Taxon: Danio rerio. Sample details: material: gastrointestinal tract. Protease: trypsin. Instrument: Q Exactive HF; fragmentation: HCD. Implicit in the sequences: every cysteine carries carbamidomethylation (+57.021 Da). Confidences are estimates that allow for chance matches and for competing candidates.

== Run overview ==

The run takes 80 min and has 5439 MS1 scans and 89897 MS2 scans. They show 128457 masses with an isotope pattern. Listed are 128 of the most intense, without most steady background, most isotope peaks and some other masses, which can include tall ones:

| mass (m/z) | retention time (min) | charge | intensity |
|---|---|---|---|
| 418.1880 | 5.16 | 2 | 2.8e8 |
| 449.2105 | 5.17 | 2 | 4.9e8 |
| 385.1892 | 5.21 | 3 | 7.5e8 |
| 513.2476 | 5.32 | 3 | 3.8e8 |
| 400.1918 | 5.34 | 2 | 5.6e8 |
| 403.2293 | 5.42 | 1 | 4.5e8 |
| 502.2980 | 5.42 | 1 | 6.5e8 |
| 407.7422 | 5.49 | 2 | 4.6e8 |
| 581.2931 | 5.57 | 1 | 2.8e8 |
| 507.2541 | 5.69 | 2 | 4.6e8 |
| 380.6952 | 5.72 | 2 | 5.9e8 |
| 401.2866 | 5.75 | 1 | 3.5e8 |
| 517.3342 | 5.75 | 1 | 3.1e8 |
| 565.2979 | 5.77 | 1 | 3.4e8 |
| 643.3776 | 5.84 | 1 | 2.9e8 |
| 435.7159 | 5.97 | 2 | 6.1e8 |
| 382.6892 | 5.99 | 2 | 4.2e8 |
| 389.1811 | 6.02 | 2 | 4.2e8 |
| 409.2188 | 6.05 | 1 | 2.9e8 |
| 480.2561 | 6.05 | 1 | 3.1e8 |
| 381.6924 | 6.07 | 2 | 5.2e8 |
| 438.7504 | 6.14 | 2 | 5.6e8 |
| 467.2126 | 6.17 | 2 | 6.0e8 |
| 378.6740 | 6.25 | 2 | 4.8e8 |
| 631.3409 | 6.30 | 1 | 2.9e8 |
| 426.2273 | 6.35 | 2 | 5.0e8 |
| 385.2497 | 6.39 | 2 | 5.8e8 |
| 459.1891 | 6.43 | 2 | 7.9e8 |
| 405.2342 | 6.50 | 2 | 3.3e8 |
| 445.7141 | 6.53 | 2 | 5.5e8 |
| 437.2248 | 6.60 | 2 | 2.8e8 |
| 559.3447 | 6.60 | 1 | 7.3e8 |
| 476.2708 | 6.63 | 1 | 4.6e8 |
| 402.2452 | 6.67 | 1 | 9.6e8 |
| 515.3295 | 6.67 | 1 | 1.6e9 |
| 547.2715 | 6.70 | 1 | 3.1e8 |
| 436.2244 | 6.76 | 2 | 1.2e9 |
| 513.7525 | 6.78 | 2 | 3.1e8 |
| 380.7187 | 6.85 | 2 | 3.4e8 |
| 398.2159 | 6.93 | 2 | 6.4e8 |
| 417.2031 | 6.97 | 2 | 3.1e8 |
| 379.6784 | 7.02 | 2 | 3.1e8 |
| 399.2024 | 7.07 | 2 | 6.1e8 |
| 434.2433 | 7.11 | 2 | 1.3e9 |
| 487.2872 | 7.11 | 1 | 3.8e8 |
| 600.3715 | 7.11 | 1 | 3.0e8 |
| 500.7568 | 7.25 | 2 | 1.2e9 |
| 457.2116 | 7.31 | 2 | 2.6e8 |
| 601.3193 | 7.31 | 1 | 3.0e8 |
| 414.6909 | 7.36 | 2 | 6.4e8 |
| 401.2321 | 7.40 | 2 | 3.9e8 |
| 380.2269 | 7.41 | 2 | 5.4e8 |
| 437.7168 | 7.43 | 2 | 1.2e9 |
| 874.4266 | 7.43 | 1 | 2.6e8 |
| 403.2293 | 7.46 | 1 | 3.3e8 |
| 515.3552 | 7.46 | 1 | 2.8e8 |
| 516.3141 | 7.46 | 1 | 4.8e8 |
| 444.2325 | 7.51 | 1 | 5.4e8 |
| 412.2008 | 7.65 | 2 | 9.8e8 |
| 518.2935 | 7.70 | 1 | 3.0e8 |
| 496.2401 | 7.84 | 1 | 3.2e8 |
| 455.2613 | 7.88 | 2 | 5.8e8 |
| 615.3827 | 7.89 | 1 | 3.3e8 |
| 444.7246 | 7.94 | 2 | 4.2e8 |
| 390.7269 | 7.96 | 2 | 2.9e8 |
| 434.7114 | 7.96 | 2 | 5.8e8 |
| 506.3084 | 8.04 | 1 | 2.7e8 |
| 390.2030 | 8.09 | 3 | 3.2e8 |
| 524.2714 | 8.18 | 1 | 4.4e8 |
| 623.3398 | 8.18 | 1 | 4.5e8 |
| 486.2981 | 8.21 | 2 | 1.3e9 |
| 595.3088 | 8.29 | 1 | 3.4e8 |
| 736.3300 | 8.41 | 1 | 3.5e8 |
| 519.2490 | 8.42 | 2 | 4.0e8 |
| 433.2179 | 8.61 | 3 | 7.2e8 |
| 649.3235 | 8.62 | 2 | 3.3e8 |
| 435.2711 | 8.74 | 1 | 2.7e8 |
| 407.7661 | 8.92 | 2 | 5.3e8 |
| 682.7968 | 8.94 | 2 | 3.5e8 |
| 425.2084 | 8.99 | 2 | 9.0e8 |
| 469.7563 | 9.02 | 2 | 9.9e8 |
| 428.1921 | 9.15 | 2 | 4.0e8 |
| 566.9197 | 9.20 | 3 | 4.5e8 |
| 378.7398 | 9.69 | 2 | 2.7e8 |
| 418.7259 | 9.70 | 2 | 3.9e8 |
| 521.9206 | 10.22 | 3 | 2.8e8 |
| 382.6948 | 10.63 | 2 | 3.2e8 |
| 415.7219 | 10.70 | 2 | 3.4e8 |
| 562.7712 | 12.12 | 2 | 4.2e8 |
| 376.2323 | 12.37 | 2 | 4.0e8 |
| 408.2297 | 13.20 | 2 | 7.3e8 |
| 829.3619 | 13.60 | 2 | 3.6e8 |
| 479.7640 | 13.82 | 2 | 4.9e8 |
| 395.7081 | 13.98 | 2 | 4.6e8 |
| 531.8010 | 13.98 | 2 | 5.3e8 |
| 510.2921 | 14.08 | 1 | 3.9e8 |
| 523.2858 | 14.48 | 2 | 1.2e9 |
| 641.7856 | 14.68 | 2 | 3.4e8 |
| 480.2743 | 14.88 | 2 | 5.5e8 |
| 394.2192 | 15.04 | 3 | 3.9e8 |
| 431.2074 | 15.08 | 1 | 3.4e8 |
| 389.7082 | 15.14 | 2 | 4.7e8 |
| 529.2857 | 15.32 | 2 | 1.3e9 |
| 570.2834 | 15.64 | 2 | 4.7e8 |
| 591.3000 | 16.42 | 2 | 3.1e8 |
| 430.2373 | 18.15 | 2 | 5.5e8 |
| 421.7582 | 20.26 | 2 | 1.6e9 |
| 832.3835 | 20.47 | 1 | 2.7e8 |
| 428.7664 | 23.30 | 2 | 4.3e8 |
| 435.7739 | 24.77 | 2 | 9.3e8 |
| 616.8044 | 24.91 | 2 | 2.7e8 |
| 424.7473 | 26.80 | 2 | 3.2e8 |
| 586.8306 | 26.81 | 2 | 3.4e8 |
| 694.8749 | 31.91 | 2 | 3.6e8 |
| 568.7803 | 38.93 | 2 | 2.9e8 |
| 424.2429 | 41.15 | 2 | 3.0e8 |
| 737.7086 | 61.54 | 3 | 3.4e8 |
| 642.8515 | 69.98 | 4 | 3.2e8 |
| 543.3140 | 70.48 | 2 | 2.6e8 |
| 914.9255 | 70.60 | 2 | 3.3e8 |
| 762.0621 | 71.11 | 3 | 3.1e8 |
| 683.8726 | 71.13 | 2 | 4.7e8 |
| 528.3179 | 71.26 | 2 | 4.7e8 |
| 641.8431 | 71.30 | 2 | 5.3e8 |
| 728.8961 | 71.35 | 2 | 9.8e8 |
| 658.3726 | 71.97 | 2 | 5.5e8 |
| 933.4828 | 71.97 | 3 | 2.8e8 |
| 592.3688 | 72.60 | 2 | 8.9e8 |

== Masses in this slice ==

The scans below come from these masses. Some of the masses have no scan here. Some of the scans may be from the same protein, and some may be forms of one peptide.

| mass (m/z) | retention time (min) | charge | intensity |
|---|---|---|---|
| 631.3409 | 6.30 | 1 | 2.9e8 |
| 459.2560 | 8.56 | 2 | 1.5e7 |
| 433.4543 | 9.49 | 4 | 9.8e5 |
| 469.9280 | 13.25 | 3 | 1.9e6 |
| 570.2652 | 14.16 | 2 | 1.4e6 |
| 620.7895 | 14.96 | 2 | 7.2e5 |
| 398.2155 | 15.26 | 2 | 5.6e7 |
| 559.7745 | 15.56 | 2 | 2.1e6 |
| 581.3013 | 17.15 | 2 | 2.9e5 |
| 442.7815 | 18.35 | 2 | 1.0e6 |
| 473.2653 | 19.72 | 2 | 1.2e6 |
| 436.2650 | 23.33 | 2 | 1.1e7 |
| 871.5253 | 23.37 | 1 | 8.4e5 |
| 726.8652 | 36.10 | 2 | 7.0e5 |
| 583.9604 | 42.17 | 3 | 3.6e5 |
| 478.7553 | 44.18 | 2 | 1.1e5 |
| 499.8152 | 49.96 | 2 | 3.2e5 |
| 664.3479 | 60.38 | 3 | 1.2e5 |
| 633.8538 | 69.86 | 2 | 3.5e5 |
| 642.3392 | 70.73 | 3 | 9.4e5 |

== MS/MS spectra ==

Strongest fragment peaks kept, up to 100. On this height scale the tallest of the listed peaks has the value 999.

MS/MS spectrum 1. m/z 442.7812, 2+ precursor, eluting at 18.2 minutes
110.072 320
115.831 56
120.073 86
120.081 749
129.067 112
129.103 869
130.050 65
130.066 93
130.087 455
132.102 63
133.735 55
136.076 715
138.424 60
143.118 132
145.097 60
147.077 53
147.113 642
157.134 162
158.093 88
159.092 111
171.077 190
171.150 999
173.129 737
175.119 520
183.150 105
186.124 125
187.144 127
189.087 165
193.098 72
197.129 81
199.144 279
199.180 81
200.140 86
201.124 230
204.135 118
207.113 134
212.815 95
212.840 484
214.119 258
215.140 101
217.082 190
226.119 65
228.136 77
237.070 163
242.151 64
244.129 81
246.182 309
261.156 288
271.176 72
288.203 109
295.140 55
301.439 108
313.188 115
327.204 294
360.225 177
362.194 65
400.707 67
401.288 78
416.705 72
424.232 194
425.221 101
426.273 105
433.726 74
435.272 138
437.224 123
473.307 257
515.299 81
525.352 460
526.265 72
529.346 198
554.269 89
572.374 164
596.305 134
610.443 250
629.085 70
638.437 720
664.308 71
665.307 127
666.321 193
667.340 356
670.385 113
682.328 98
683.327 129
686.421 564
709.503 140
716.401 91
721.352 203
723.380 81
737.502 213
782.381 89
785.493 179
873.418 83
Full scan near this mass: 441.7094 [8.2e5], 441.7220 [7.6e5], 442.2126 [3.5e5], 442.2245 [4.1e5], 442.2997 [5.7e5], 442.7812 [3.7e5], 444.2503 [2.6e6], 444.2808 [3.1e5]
Candidates:
1. VVNVLVNK (confidence 0.99)
From: Plakophilin 3b (pkp3b, F1QWE6)
Identified fragments: y1-H2O = 129.103 | y1-NH3 = 130.087 | y1 = 147.113 | a2 = 171.150 | b2 = 199.144 | y2-NH3 = 244.129 | y2 = 261.156 | b3 = 313.188 | int(NVL) = 327.204 | y3 = 360.225 | int(VNVL) = 426.273 | y4 = 473.307 | y5 = 572.374 | y6 = 686.421 | y7 = 785.493

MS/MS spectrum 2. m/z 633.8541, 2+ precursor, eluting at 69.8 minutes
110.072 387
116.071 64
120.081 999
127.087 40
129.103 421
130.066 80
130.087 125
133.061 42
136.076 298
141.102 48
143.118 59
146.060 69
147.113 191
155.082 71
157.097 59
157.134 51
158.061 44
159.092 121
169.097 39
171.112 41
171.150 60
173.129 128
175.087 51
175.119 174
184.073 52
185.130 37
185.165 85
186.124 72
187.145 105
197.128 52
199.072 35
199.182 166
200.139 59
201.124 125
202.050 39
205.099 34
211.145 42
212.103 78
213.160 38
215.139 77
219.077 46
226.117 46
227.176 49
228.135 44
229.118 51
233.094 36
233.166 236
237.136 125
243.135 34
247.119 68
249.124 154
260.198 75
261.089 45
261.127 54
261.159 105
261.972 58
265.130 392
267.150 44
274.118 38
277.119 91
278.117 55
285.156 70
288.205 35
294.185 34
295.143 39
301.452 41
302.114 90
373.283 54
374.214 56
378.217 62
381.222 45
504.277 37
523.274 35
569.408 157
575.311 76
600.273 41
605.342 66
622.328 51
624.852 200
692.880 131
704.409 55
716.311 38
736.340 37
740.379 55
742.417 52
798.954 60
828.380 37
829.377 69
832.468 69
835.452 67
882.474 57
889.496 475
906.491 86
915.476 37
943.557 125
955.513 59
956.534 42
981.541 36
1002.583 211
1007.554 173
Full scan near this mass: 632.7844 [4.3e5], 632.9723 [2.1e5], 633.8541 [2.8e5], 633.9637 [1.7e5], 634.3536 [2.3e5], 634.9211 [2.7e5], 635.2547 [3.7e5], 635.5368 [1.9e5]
Candidates:
1. (fo)-VHIGQVIMSVR (confidence 0.80)
From: Large ribosomal subunit protein uL16 (rpl10, Q7ZV96), if the peptide is right
Identified fragments: imm H = 110.072 | y1 = 175.119 | a2 = 237.136 | b2-H2O = 247.119 | b2 = 265.130 | int(GQV) = 285.156 | b3 = 378.217 | y5 = 605.342 | parent-H2O++ = 624.852 | y6 = 704.409 | y7 = 832.468 | y8 = 889.496 | b8 = 906.491 | y9 = 1002.583

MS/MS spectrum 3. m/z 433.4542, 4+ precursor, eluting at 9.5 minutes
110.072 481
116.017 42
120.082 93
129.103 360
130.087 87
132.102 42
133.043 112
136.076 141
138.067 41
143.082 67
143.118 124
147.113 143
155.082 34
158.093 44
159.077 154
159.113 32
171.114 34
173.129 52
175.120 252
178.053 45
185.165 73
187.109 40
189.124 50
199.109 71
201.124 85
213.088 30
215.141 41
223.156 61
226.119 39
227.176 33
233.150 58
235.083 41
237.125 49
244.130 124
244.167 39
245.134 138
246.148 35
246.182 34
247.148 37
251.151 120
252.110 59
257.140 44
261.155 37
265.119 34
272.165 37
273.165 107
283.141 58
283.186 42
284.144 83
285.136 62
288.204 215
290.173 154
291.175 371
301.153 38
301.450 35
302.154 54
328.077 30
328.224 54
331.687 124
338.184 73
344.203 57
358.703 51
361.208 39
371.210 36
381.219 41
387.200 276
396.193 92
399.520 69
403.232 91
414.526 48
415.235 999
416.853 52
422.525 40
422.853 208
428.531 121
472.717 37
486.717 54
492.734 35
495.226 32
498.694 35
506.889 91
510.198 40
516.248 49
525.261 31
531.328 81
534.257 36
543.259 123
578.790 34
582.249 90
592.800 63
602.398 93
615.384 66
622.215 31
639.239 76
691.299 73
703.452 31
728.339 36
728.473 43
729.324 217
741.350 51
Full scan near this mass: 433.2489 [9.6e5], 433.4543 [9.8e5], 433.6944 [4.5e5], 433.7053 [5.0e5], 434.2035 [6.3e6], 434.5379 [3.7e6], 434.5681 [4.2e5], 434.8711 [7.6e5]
Candidates: not identified

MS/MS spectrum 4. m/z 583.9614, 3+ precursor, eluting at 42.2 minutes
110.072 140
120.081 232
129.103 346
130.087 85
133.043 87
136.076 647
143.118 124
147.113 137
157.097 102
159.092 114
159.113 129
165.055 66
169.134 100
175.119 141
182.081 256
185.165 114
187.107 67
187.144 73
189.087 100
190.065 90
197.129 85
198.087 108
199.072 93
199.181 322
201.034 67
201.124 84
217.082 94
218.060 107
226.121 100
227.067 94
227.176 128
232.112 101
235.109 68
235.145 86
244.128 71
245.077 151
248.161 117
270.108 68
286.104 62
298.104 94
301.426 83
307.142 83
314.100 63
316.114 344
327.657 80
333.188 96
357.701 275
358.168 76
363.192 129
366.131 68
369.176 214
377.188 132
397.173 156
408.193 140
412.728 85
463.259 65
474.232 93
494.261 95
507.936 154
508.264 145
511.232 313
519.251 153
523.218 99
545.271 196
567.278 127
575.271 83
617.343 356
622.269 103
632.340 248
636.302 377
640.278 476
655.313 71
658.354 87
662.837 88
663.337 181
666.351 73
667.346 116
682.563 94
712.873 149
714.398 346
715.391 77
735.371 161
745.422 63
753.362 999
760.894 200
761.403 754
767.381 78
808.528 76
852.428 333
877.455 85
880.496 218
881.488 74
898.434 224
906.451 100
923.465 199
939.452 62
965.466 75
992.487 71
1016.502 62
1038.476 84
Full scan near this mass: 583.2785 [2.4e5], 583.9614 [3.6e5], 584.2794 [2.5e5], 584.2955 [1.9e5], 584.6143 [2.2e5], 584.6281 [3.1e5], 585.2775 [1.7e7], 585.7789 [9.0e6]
Candidates:
1. DKIHCVVYVIDTCK (confidence 0.99)
From: Interferon induced protein 44c1 (ifi44c1, B0S6B6)
Identified fragments: imm H = 110.072 | y1-H2O = 129.103 | y1-NH3 = 130.087 | imm C(cam) = 133.043 | imm Y = 136.076 | y1 = 147.113 | b2-H2O = 226.121 | b2 = 244.128 | y2 = 307.142 | b5++ = 327.657 | b6++ = 377.188 | y3 = 408.193 | b8++ = 508.264 | y4 = 523.218 | y5 = 636.302 | b11-H2O++ = 662.837 | b11-NH3++ = 663.337 | y6 = 735.371 | b6 = 753.362 | b7 = 852.428 | y7 = 898.434

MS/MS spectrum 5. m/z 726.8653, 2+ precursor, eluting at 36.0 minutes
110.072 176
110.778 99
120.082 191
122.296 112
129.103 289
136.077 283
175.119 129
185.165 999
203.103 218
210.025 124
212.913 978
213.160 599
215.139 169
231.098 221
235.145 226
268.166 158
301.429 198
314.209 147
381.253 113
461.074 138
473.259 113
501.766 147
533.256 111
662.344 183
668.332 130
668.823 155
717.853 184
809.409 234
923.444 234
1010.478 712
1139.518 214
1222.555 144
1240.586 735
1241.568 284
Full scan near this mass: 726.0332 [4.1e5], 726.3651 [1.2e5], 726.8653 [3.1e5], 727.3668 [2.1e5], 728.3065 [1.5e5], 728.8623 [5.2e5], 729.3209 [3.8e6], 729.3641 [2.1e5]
Candidates:
1. VLTESNFDETVAK (confidence 0.99)
From: Thioredoxin domain-containing protein 5 (txndc5, F1R184)
Identified fragments: imm F = 120.082 | y1-H2O = 129.103 | a2 = 185.165 | int(TE-CO) = 203.103 | b2 = 213.160 | int(LT) = 215.139 | int(TE) = 231.098 | b3 = 314.209 | y6 = 662.344 | y12-H2O++ = 668.332 | y12-NH3++ = 668.823 | parent-H2O++ = 717.853 | y7 = 809.409 | y8 = 923.444 | y9 = 1010.478 | y10 = 1139.518 | y11-H2O = 1222.555 | y11 = 1240.586

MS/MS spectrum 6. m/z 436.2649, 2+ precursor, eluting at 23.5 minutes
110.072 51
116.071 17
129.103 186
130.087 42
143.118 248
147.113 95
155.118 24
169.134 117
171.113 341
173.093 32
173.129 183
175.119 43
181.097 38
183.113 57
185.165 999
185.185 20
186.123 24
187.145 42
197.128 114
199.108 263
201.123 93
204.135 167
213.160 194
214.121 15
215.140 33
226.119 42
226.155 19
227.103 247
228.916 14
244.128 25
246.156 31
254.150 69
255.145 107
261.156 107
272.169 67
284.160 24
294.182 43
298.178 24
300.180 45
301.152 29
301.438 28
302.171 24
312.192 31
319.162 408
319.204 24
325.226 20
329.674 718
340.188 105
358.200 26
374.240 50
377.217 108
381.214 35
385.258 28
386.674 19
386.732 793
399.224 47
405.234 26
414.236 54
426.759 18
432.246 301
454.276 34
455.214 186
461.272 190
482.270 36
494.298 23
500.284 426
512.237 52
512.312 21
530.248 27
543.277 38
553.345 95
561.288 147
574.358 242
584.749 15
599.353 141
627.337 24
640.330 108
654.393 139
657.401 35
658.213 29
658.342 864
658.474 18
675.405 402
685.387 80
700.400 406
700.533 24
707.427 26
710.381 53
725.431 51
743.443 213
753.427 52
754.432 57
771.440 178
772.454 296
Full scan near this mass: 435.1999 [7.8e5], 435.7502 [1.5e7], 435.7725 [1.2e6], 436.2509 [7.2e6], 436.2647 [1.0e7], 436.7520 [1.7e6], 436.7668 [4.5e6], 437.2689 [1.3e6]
Candidates:
1. VPTISINK (confidence 0.99)
From: Adenylyl cyclase-associated protein (cap1, Q6YBS2)
Identified fragments: y1-H2O = 129.103 | y1-NH3 = 130.087 | y1 = 147.113 | a2 = 169.134 | b2 = 197.128 | y2-NH3 = 244.128 | y2 = 261.156 | int(TIS-H2O) = 284.160 | int(PTI-H2O) = 294.182 | b3 = 298.178 | int(TIS) = 302.171 | int(PTI) = 312.192 | y3 = 374.240 | y7++ = 386.732 | int(PTIS) = 399.224 | y4 = 461.272 | int(PTISI) = 512.312 | y5 = 574.358 | y6-H2O = 657.401 | y6 = 675.405 | y7 = 772.454

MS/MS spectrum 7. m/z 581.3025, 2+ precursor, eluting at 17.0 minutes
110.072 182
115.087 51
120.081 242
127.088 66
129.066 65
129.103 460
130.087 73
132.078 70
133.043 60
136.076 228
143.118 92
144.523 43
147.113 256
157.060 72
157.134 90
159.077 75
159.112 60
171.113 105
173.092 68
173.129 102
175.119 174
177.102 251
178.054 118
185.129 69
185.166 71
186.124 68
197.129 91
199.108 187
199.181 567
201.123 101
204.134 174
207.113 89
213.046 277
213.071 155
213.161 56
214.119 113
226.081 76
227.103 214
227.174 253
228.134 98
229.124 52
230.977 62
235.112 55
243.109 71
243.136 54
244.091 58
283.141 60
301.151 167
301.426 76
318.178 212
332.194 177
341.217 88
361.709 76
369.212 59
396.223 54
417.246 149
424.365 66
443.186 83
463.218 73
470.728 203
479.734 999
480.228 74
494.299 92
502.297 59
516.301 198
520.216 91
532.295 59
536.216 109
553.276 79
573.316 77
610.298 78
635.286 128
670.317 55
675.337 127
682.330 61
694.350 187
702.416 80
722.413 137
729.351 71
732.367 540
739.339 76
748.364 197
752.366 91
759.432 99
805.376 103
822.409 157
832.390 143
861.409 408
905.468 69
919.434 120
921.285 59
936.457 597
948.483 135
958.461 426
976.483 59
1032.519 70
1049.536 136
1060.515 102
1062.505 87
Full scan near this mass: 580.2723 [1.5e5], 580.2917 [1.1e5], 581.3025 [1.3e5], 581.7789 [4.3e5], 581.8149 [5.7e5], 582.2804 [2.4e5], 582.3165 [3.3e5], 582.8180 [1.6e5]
Candidates:
1. VNSIIVDNCK (confidence 0.90)
From: a variant or close relative of Adenylyl cyclase-associated protein (cap1, Q6YBS2)
Identified fragments: y1-H2O = 129.103 | y1-NH3 = 130.087 | imm C(cam) = 133.043 | y1 = 147.113 | a2 = 186.124 | b2 = 214.119 | b3-H2O = 283.141 | b3 = 301.151 | b4-H2O = 396.223 | y4 = 536.216 | y5 = 635.286 | y6 = 748.364 | y8 = 948.483
Looks chimeric with: ILNQNYVNGK (2+), giving y2 = 204.134 | b2 = 227.174 | y3 = 318.178 | b3 = 341.217 | y4 = 417.246 | y6 = 694.350 | y7 = 822.409 | y8 = 936.457 | y9 = 1049.536

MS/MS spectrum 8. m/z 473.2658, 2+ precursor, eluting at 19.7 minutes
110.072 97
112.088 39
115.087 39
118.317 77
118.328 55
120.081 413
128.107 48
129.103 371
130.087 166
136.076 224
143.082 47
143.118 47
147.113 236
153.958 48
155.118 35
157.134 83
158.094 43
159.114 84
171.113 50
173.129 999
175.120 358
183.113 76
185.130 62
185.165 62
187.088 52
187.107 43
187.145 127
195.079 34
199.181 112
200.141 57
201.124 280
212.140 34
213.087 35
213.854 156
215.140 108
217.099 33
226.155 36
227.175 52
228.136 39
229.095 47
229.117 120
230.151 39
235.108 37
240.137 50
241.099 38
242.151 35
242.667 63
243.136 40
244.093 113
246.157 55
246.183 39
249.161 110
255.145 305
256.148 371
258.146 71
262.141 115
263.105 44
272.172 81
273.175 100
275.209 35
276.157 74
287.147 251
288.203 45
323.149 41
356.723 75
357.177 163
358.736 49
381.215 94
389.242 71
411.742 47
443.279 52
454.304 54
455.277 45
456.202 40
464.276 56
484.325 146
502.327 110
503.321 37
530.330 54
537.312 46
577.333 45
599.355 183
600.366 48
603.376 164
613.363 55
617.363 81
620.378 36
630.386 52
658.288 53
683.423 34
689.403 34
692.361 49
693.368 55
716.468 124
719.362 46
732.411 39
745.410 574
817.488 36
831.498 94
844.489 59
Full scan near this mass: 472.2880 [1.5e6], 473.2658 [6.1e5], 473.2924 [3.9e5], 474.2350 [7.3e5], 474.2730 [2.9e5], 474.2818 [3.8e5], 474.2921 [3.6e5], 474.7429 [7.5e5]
Candidates:
1. TVDQLIEK (confidence 0.99)
From: Cytochrome P450 2AD6 (cyp2ad6, Q5TZ81)
Identified fragments: y1-H2O = 129.103 | y1-NH3 = 130.087 | y1 = 147.113 | a2 = 173.129 | b2-H2O = 183.113 | b2 = 201.124 | y2-H2O = 258.146 | y2 = 276.157 | int(DQL) = 357.177 | y3 = 389.242 | y4 = 502.327 | y5-NH3 = 613.363 | y5 = 630.386 | y6 = 745.410 | y7 = 844.489

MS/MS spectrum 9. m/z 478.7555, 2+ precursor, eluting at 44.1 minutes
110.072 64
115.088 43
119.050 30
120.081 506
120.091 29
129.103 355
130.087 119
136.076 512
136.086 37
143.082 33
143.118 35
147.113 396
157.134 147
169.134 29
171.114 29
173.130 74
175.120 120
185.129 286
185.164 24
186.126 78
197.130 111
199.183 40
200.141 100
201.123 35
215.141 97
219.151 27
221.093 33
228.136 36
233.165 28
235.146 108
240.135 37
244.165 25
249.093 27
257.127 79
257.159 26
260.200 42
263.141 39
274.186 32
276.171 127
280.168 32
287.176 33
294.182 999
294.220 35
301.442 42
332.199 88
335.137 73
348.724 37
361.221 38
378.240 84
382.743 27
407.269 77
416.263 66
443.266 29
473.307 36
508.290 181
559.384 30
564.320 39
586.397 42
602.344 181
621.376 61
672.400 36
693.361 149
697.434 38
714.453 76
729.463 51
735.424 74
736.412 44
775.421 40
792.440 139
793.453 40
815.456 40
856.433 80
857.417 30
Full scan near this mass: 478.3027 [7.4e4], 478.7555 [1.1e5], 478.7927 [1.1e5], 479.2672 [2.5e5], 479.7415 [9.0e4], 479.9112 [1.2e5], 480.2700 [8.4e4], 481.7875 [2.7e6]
Candidates:
1. YGNIFSVR as its M+1 isotope (confidence 0.95)
From: Cytochrome P450 2AD6 (cyp2ad6, Q5TZ81)
Identified fragments: imm F = 120.081 | imm Y = 136.076 | y1 = 175.120 | b2 = 221.093 | y2-NH3 = 257.159 | y2 = 274.186 | b3 = 335.137 | y3 = 361.221 | y4 = 508.290 | y5 = 621.376 | y6 = 735.424 | y7-NH3 = 775.421 | y7 = 792.440

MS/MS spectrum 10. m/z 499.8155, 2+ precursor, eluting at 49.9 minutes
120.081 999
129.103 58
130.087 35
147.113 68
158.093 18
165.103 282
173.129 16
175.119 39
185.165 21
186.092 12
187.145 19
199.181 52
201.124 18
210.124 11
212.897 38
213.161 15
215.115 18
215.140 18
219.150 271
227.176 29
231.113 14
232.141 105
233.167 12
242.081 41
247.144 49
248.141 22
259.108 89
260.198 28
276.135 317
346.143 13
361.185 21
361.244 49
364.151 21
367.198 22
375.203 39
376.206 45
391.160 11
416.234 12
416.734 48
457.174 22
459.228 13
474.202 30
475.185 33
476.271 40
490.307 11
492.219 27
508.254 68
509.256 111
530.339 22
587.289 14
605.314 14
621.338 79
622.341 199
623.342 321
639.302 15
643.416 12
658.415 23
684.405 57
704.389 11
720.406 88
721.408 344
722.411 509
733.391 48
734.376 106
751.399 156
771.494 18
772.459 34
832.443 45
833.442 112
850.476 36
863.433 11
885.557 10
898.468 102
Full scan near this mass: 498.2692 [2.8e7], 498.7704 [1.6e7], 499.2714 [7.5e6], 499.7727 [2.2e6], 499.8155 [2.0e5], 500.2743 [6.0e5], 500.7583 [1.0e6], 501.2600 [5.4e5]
Candidates:
1. ILEIVGNIK (confidence 0.90)
From: Coiled-coil domain-containing protein 22 (ccdc22, Q4V909)
Identified fragments: y1-H2O = 129.103 | y1-NH3 = 130.087 | y1 = 147.113 | a2 = 199.181 | b2 = 227.176 | y2 = 260.198 | y6 = 643.416 | b7-NH3 = 722.411 | y7 = 772.459

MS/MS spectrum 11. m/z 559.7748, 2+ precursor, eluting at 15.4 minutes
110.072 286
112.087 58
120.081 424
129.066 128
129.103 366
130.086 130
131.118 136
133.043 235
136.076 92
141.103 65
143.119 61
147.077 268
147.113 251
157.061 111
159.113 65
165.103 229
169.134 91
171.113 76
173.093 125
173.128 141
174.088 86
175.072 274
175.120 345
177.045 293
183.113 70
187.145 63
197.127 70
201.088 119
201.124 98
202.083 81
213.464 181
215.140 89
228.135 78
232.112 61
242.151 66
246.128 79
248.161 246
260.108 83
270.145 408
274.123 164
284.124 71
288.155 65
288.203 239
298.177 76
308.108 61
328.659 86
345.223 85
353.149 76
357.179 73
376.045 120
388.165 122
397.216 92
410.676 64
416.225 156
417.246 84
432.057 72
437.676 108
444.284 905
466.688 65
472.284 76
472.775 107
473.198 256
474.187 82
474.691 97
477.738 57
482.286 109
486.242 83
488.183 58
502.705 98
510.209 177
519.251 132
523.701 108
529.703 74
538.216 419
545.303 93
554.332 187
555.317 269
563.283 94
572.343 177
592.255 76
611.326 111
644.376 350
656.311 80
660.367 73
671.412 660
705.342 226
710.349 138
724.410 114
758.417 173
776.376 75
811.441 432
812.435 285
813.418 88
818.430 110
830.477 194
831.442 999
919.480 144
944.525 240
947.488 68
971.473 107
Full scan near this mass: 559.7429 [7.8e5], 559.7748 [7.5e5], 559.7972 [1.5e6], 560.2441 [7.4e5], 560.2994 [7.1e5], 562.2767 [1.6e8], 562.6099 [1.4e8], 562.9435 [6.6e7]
Candidates:
1. FCSIEHGIR (confidence 0.99)
From: Thioredoxin domain-containing protein 5 (txndc5, F1R184)
Identified fragments: imm H = 110.072 | imm R-NH3 = 112.087 | imm F = 120.081 | imm C(cam) = 133.043 | y1 = 175.120 | y2 = 288.203 | b2 = 308.108 | y3 = 345.223 | y7-H2O++ = 397.216 | y4 = 482.286 | y8++ = 486.242 | y5 = 611.326 | y6 = 724.410 | y7 = 811.441 | y8 = 971.473
Looks chimeric with: AETLLDNSEK (2+), giving y1 = 147.113 | b2 = 201.088 | y5 = 592.255 | y6 = 705.342 | y7 = 818.430 | y8 = 919.480

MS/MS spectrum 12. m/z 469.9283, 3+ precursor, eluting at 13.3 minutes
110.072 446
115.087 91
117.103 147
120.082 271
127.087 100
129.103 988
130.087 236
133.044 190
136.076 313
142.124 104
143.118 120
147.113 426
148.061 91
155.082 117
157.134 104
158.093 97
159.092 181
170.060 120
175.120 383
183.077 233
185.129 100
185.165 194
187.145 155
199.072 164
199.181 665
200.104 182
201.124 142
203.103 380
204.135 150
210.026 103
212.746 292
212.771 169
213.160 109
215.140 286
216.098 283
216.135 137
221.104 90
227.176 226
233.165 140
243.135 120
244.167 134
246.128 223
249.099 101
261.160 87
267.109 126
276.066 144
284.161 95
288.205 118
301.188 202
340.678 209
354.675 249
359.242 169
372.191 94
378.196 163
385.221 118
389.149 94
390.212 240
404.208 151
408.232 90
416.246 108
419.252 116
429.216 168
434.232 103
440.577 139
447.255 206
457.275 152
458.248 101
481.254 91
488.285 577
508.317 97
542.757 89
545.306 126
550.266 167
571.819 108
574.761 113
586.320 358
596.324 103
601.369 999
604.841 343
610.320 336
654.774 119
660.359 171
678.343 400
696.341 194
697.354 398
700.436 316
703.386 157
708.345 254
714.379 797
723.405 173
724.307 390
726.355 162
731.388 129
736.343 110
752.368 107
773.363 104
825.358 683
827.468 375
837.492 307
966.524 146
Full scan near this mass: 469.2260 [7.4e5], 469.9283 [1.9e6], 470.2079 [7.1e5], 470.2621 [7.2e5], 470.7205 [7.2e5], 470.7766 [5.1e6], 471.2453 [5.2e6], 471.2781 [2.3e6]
Candidates:
1. AQNKEHVIEALR (confidence 0.99)
From: Large ribosomal subunit protein uL16 (rpl10, Q7ZV96)
Identified fragments: imm H = 110.072 | y1-NH3 = 158.093 | y1 = 175.120 | b2-NH3 = 183.077 | b2 = 200.104 | y2 = 288.205 | y5++ = 301.188 | b6++ = 354.675 | y3 = 359.242 | int(NKE) = 372.191 | b7++ = 404.208 | y7++ = 419.252 | y4 = 488.285 | y10-NH3++ = 596.324 | y5 = 601.369 | y10++ = 604.841 | y11-NH3++ = 660.359 | y6 = 700.436 | b6 = 708.345 | y7 = 837.492
Looks chimeric with: ILQEGVGPK (2+), giving y1 = 147.113 | b2 = 227.176 | y2 = 244.167 | y5 = 457.275 | y6 = 586.320 | y7 = 714.379 | y8 = 827.468

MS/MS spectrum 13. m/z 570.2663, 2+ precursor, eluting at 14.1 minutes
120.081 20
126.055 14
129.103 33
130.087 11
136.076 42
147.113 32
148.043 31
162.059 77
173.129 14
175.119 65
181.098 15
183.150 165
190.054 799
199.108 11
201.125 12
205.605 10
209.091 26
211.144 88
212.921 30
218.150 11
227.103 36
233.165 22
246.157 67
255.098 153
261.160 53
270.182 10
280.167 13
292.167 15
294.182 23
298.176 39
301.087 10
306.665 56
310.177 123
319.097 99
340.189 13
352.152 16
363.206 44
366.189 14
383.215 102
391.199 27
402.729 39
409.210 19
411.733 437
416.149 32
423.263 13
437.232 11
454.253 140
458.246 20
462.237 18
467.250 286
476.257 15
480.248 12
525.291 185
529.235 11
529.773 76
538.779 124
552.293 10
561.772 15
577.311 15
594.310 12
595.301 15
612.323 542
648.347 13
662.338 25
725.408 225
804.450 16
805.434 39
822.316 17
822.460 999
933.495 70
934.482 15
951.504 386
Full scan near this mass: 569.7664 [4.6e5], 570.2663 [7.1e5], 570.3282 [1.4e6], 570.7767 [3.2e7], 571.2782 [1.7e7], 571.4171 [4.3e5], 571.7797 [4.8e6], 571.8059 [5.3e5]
Candidates: unassigned

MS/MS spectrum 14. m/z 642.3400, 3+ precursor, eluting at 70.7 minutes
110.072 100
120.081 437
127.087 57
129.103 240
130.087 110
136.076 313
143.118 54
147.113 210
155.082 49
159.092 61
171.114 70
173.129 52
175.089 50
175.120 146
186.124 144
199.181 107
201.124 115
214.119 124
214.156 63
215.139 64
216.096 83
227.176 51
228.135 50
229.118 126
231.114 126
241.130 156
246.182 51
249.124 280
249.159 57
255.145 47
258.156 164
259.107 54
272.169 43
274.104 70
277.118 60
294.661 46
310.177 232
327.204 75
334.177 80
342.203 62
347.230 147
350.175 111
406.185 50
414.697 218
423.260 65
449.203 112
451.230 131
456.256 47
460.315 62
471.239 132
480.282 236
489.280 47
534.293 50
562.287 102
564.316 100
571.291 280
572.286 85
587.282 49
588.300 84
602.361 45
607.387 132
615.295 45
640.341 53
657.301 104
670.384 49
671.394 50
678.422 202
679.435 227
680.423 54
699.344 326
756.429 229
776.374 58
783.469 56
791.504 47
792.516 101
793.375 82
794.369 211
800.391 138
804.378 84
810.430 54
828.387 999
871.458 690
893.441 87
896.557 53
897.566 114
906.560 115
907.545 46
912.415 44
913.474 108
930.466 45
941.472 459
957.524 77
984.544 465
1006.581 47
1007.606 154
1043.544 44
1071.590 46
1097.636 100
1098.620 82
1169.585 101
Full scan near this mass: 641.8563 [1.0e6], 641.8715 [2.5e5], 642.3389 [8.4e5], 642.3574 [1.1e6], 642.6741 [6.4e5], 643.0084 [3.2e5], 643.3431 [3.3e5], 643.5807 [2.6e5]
Candidates:
1. TRPTDQELLDLYGLYK (confidence 0.99)
From: Acbd7 protein (acbd7, Q4V8S5)
Identified fragments: y1-H2O = 129.103 | y1-NH3 = 130.087 | imm Y = 136.076 | int(GL-CO) = 143.118 | y1 = 147.113 | int(GL) = 171.114 | int(LL-CO) = 199.181 | int(LD-CO) = 201.124 | int(LL) = 227.176 | int(LD) = 229.118 | b2-NH3 = 241.130 | b2 = 258.156 | y2 = 310.177 | int(LYG) = 334.177 | int(LLD) = 342.203 | b6++ = 350.175 | b7-NH3++ = 406.185 | b7++ = 414.697 | y3 = 423.260 | int(DLYG) = 449.203 | b4 = 456.256 | b8++ = 471.239 | y4 = 480.282 | b6 = 699.344 | y6 = 756.429 | a7 = 800.391 | b7 = 828.387 | y7 = 871.458 | a8 = 913.474 | b8 = 941.472 | y8 = 984.544 | y9 = 1097.636 | b10 = 1169.585
Looks chimeric with: EFTNLAFITVK (2+), giving y2 = 246.182 | b2 = 277.118 | y3 = 347.230 | y4 = 460.315 | y5 = 607.387 | y6 = 678.422 | y7 = 791.504

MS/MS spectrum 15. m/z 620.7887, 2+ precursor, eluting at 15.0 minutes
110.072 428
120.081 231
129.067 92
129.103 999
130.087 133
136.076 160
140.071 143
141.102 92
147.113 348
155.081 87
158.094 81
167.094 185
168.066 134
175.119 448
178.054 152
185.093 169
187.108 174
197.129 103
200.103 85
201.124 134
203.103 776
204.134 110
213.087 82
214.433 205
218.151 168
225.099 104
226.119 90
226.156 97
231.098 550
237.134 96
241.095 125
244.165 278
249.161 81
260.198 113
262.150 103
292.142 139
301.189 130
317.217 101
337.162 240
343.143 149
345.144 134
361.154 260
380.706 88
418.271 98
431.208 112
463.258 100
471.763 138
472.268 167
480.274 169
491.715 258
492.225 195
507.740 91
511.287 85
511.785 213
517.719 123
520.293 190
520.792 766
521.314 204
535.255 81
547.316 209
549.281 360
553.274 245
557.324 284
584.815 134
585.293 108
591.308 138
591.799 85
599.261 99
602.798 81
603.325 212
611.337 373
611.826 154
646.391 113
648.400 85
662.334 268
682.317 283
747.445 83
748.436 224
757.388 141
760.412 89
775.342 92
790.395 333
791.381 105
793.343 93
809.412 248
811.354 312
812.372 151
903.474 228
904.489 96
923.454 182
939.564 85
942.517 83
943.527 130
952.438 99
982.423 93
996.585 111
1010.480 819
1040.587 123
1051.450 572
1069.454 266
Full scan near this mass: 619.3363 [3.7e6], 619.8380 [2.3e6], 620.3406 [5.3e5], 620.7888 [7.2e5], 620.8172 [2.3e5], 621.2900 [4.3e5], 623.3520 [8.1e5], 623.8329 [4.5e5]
Against scan 5, this peptide measures about 212.15 Da lighter. Recurring here: scan 5's y6, y7, y8 and y9.
Candidates:
1. TESNFDETVAK (confidence 0.99)
From: Thioredoxin domain-containing protein 5 (txndc5, F1R184)
Identified fragments: imm F = 120.081 | y1-H2O = 129.103 | y1-NH3 = 130.087 | y1 = 147.113 | y2-NH3 = 201.124 | a2 = 203.103 | b2-H2O = 213.087 | y2 = 218.151 | b2 = 231.098 | y3 = 317.217 | y4 = 418.271 | y5 = 547.316 | y6 = 662.334 | y7-H2O = 791.381 | y7 = 809.412 | y8 = 923.454 | y9 = 1010.480

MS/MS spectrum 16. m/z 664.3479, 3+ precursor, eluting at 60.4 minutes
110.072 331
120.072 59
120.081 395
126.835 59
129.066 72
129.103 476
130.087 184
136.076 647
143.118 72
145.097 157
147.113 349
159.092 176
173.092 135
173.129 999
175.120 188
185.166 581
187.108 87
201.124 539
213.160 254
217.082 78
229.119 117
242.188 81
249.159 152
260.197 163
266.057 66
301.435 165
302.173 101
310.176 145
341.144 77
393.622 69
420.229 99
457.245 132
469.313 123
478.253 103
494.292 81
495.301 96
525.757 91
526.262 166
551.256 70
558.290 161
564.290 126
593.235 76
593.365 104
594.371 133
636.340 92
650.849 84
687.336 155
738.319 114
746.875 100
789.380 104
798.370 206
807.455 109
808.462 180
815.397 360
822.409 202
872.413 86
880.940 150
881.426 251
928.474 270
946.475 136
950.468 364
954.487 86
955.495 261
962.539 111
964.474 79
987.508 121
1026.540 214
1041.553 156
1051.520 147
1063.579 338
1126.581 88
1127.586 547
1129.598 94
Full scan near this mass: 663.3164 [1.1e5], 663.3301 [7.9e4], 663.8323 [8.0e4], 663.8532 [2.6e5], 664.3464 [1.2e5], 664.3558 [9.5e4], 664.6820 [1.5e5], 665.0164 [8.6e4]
Candidates:
1. VLQSAHDAQLLQETFYK (confidence 0.99)
From: U3 small nucleolar RNA-associated protein 6 homolog (utp6, A9JTC5)
Identified fragments: imm H = 110.072 | imm F = 120.081 | y1-H2O = 129.103 | y1-NH3 = 130.087 | imm Y = 136.076 | y1 = 147.113 | a2 = 185.166 | b2 = 213.160 | y2 = 310.176 | y3 = 457.245 | y4 = 558.290 | b6 = 636.340 | y5 = 687.336 | y12++ = 746.875 | y6-NH3 = 798.370 | y6 = 815.397 | b8 = 822.409 | y15-H2O++ = 880.940 | y15-NH3++ = 881.426 | y7 = 928.474 | y16++ = 946.475 | b9 = 950.468 | y8 = 1041.553
Looks chimeric with: TVTAM(ox)DVVYALK (2+), giving b2 = 201.124 | y2 = 260.197 | b3 = 302.173 | y5 = 593.365 | y7 = 807.455 | y10 = 1126.581

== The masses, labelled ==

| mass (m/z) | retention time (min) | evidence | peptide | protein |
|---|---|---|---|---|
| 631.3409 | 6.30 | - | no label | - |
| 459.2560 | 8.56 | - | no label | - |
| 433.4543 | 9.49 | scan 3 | no label | - |
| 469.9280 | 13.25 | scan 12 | AQNKEHVIEALR | rpl10 |
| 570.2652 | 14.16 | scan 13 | no label | - |
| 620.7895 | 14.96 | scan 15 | TESNFDETVAK | txndc5 |
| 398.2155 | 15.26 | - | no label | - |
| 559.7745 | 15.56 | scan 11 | FCSIEHGIR | txndc5 |
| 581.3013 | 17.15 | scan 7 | VNSIIVDNCK | a variant or close relative of cap1 |
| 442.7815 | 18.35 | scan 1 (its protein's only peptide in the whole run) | VVNVLVNK | pkp3b (rests on one peptide) |
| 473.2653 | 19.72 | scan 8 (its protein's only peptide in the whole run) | TVDQLIEK | cyp2ad6 (rests on one peptide) |
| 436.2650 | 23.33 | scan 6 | VPTISINK | cap1 |
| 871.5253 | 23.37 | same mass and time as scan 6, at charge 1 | VPTISINK | cap1 |
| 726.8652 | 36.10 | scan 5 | VLTESNFDETVAK | txndc5 |
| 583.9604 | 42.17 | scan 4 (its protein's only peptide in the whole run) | DKIHCVVYVIDTCK | ifi44c1 (rests on one peptide) |
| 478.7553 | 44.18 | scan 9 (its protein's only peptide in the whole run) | YGNIFSVR as its M+1 isotope | cyp2ad6 (rests on one peptide) |
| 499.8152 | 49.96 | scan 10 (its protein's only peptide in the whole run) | ILEIVGNIK | ccdc22 (rests on one peptide) |
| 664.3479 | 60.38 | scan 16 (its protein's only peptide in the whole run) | VLQSAHDAQLLQETFYK | utp6 (rests on one peptide) |
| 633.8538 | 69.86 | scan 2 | (fo)-VHIGQVIMSVR (uncertain) | rpl10, if the peptide is right |
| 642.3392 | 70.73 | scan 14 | TRPTDQELLDLYGLYK | acbd7 |

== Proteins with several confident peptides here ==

- Scans 5, 11 and 15: 3 peptides of Thioredoxin domain-containing protein 5 (txndc5, F1R184). These scans cover residues 95-103 and 297-309 of its 403 residues.
- Scans 6 and 7: 2 peptides of Adenylyl cyclase-associated protein (cap1, Q6YBS2) or of its close relatives.
- Scans 8 and 9: 2 peptides of Cytochrome P450 2AD6 (cyp2ad6, Q5TZ81). These scans cover residues 58-73 of its 492 residues.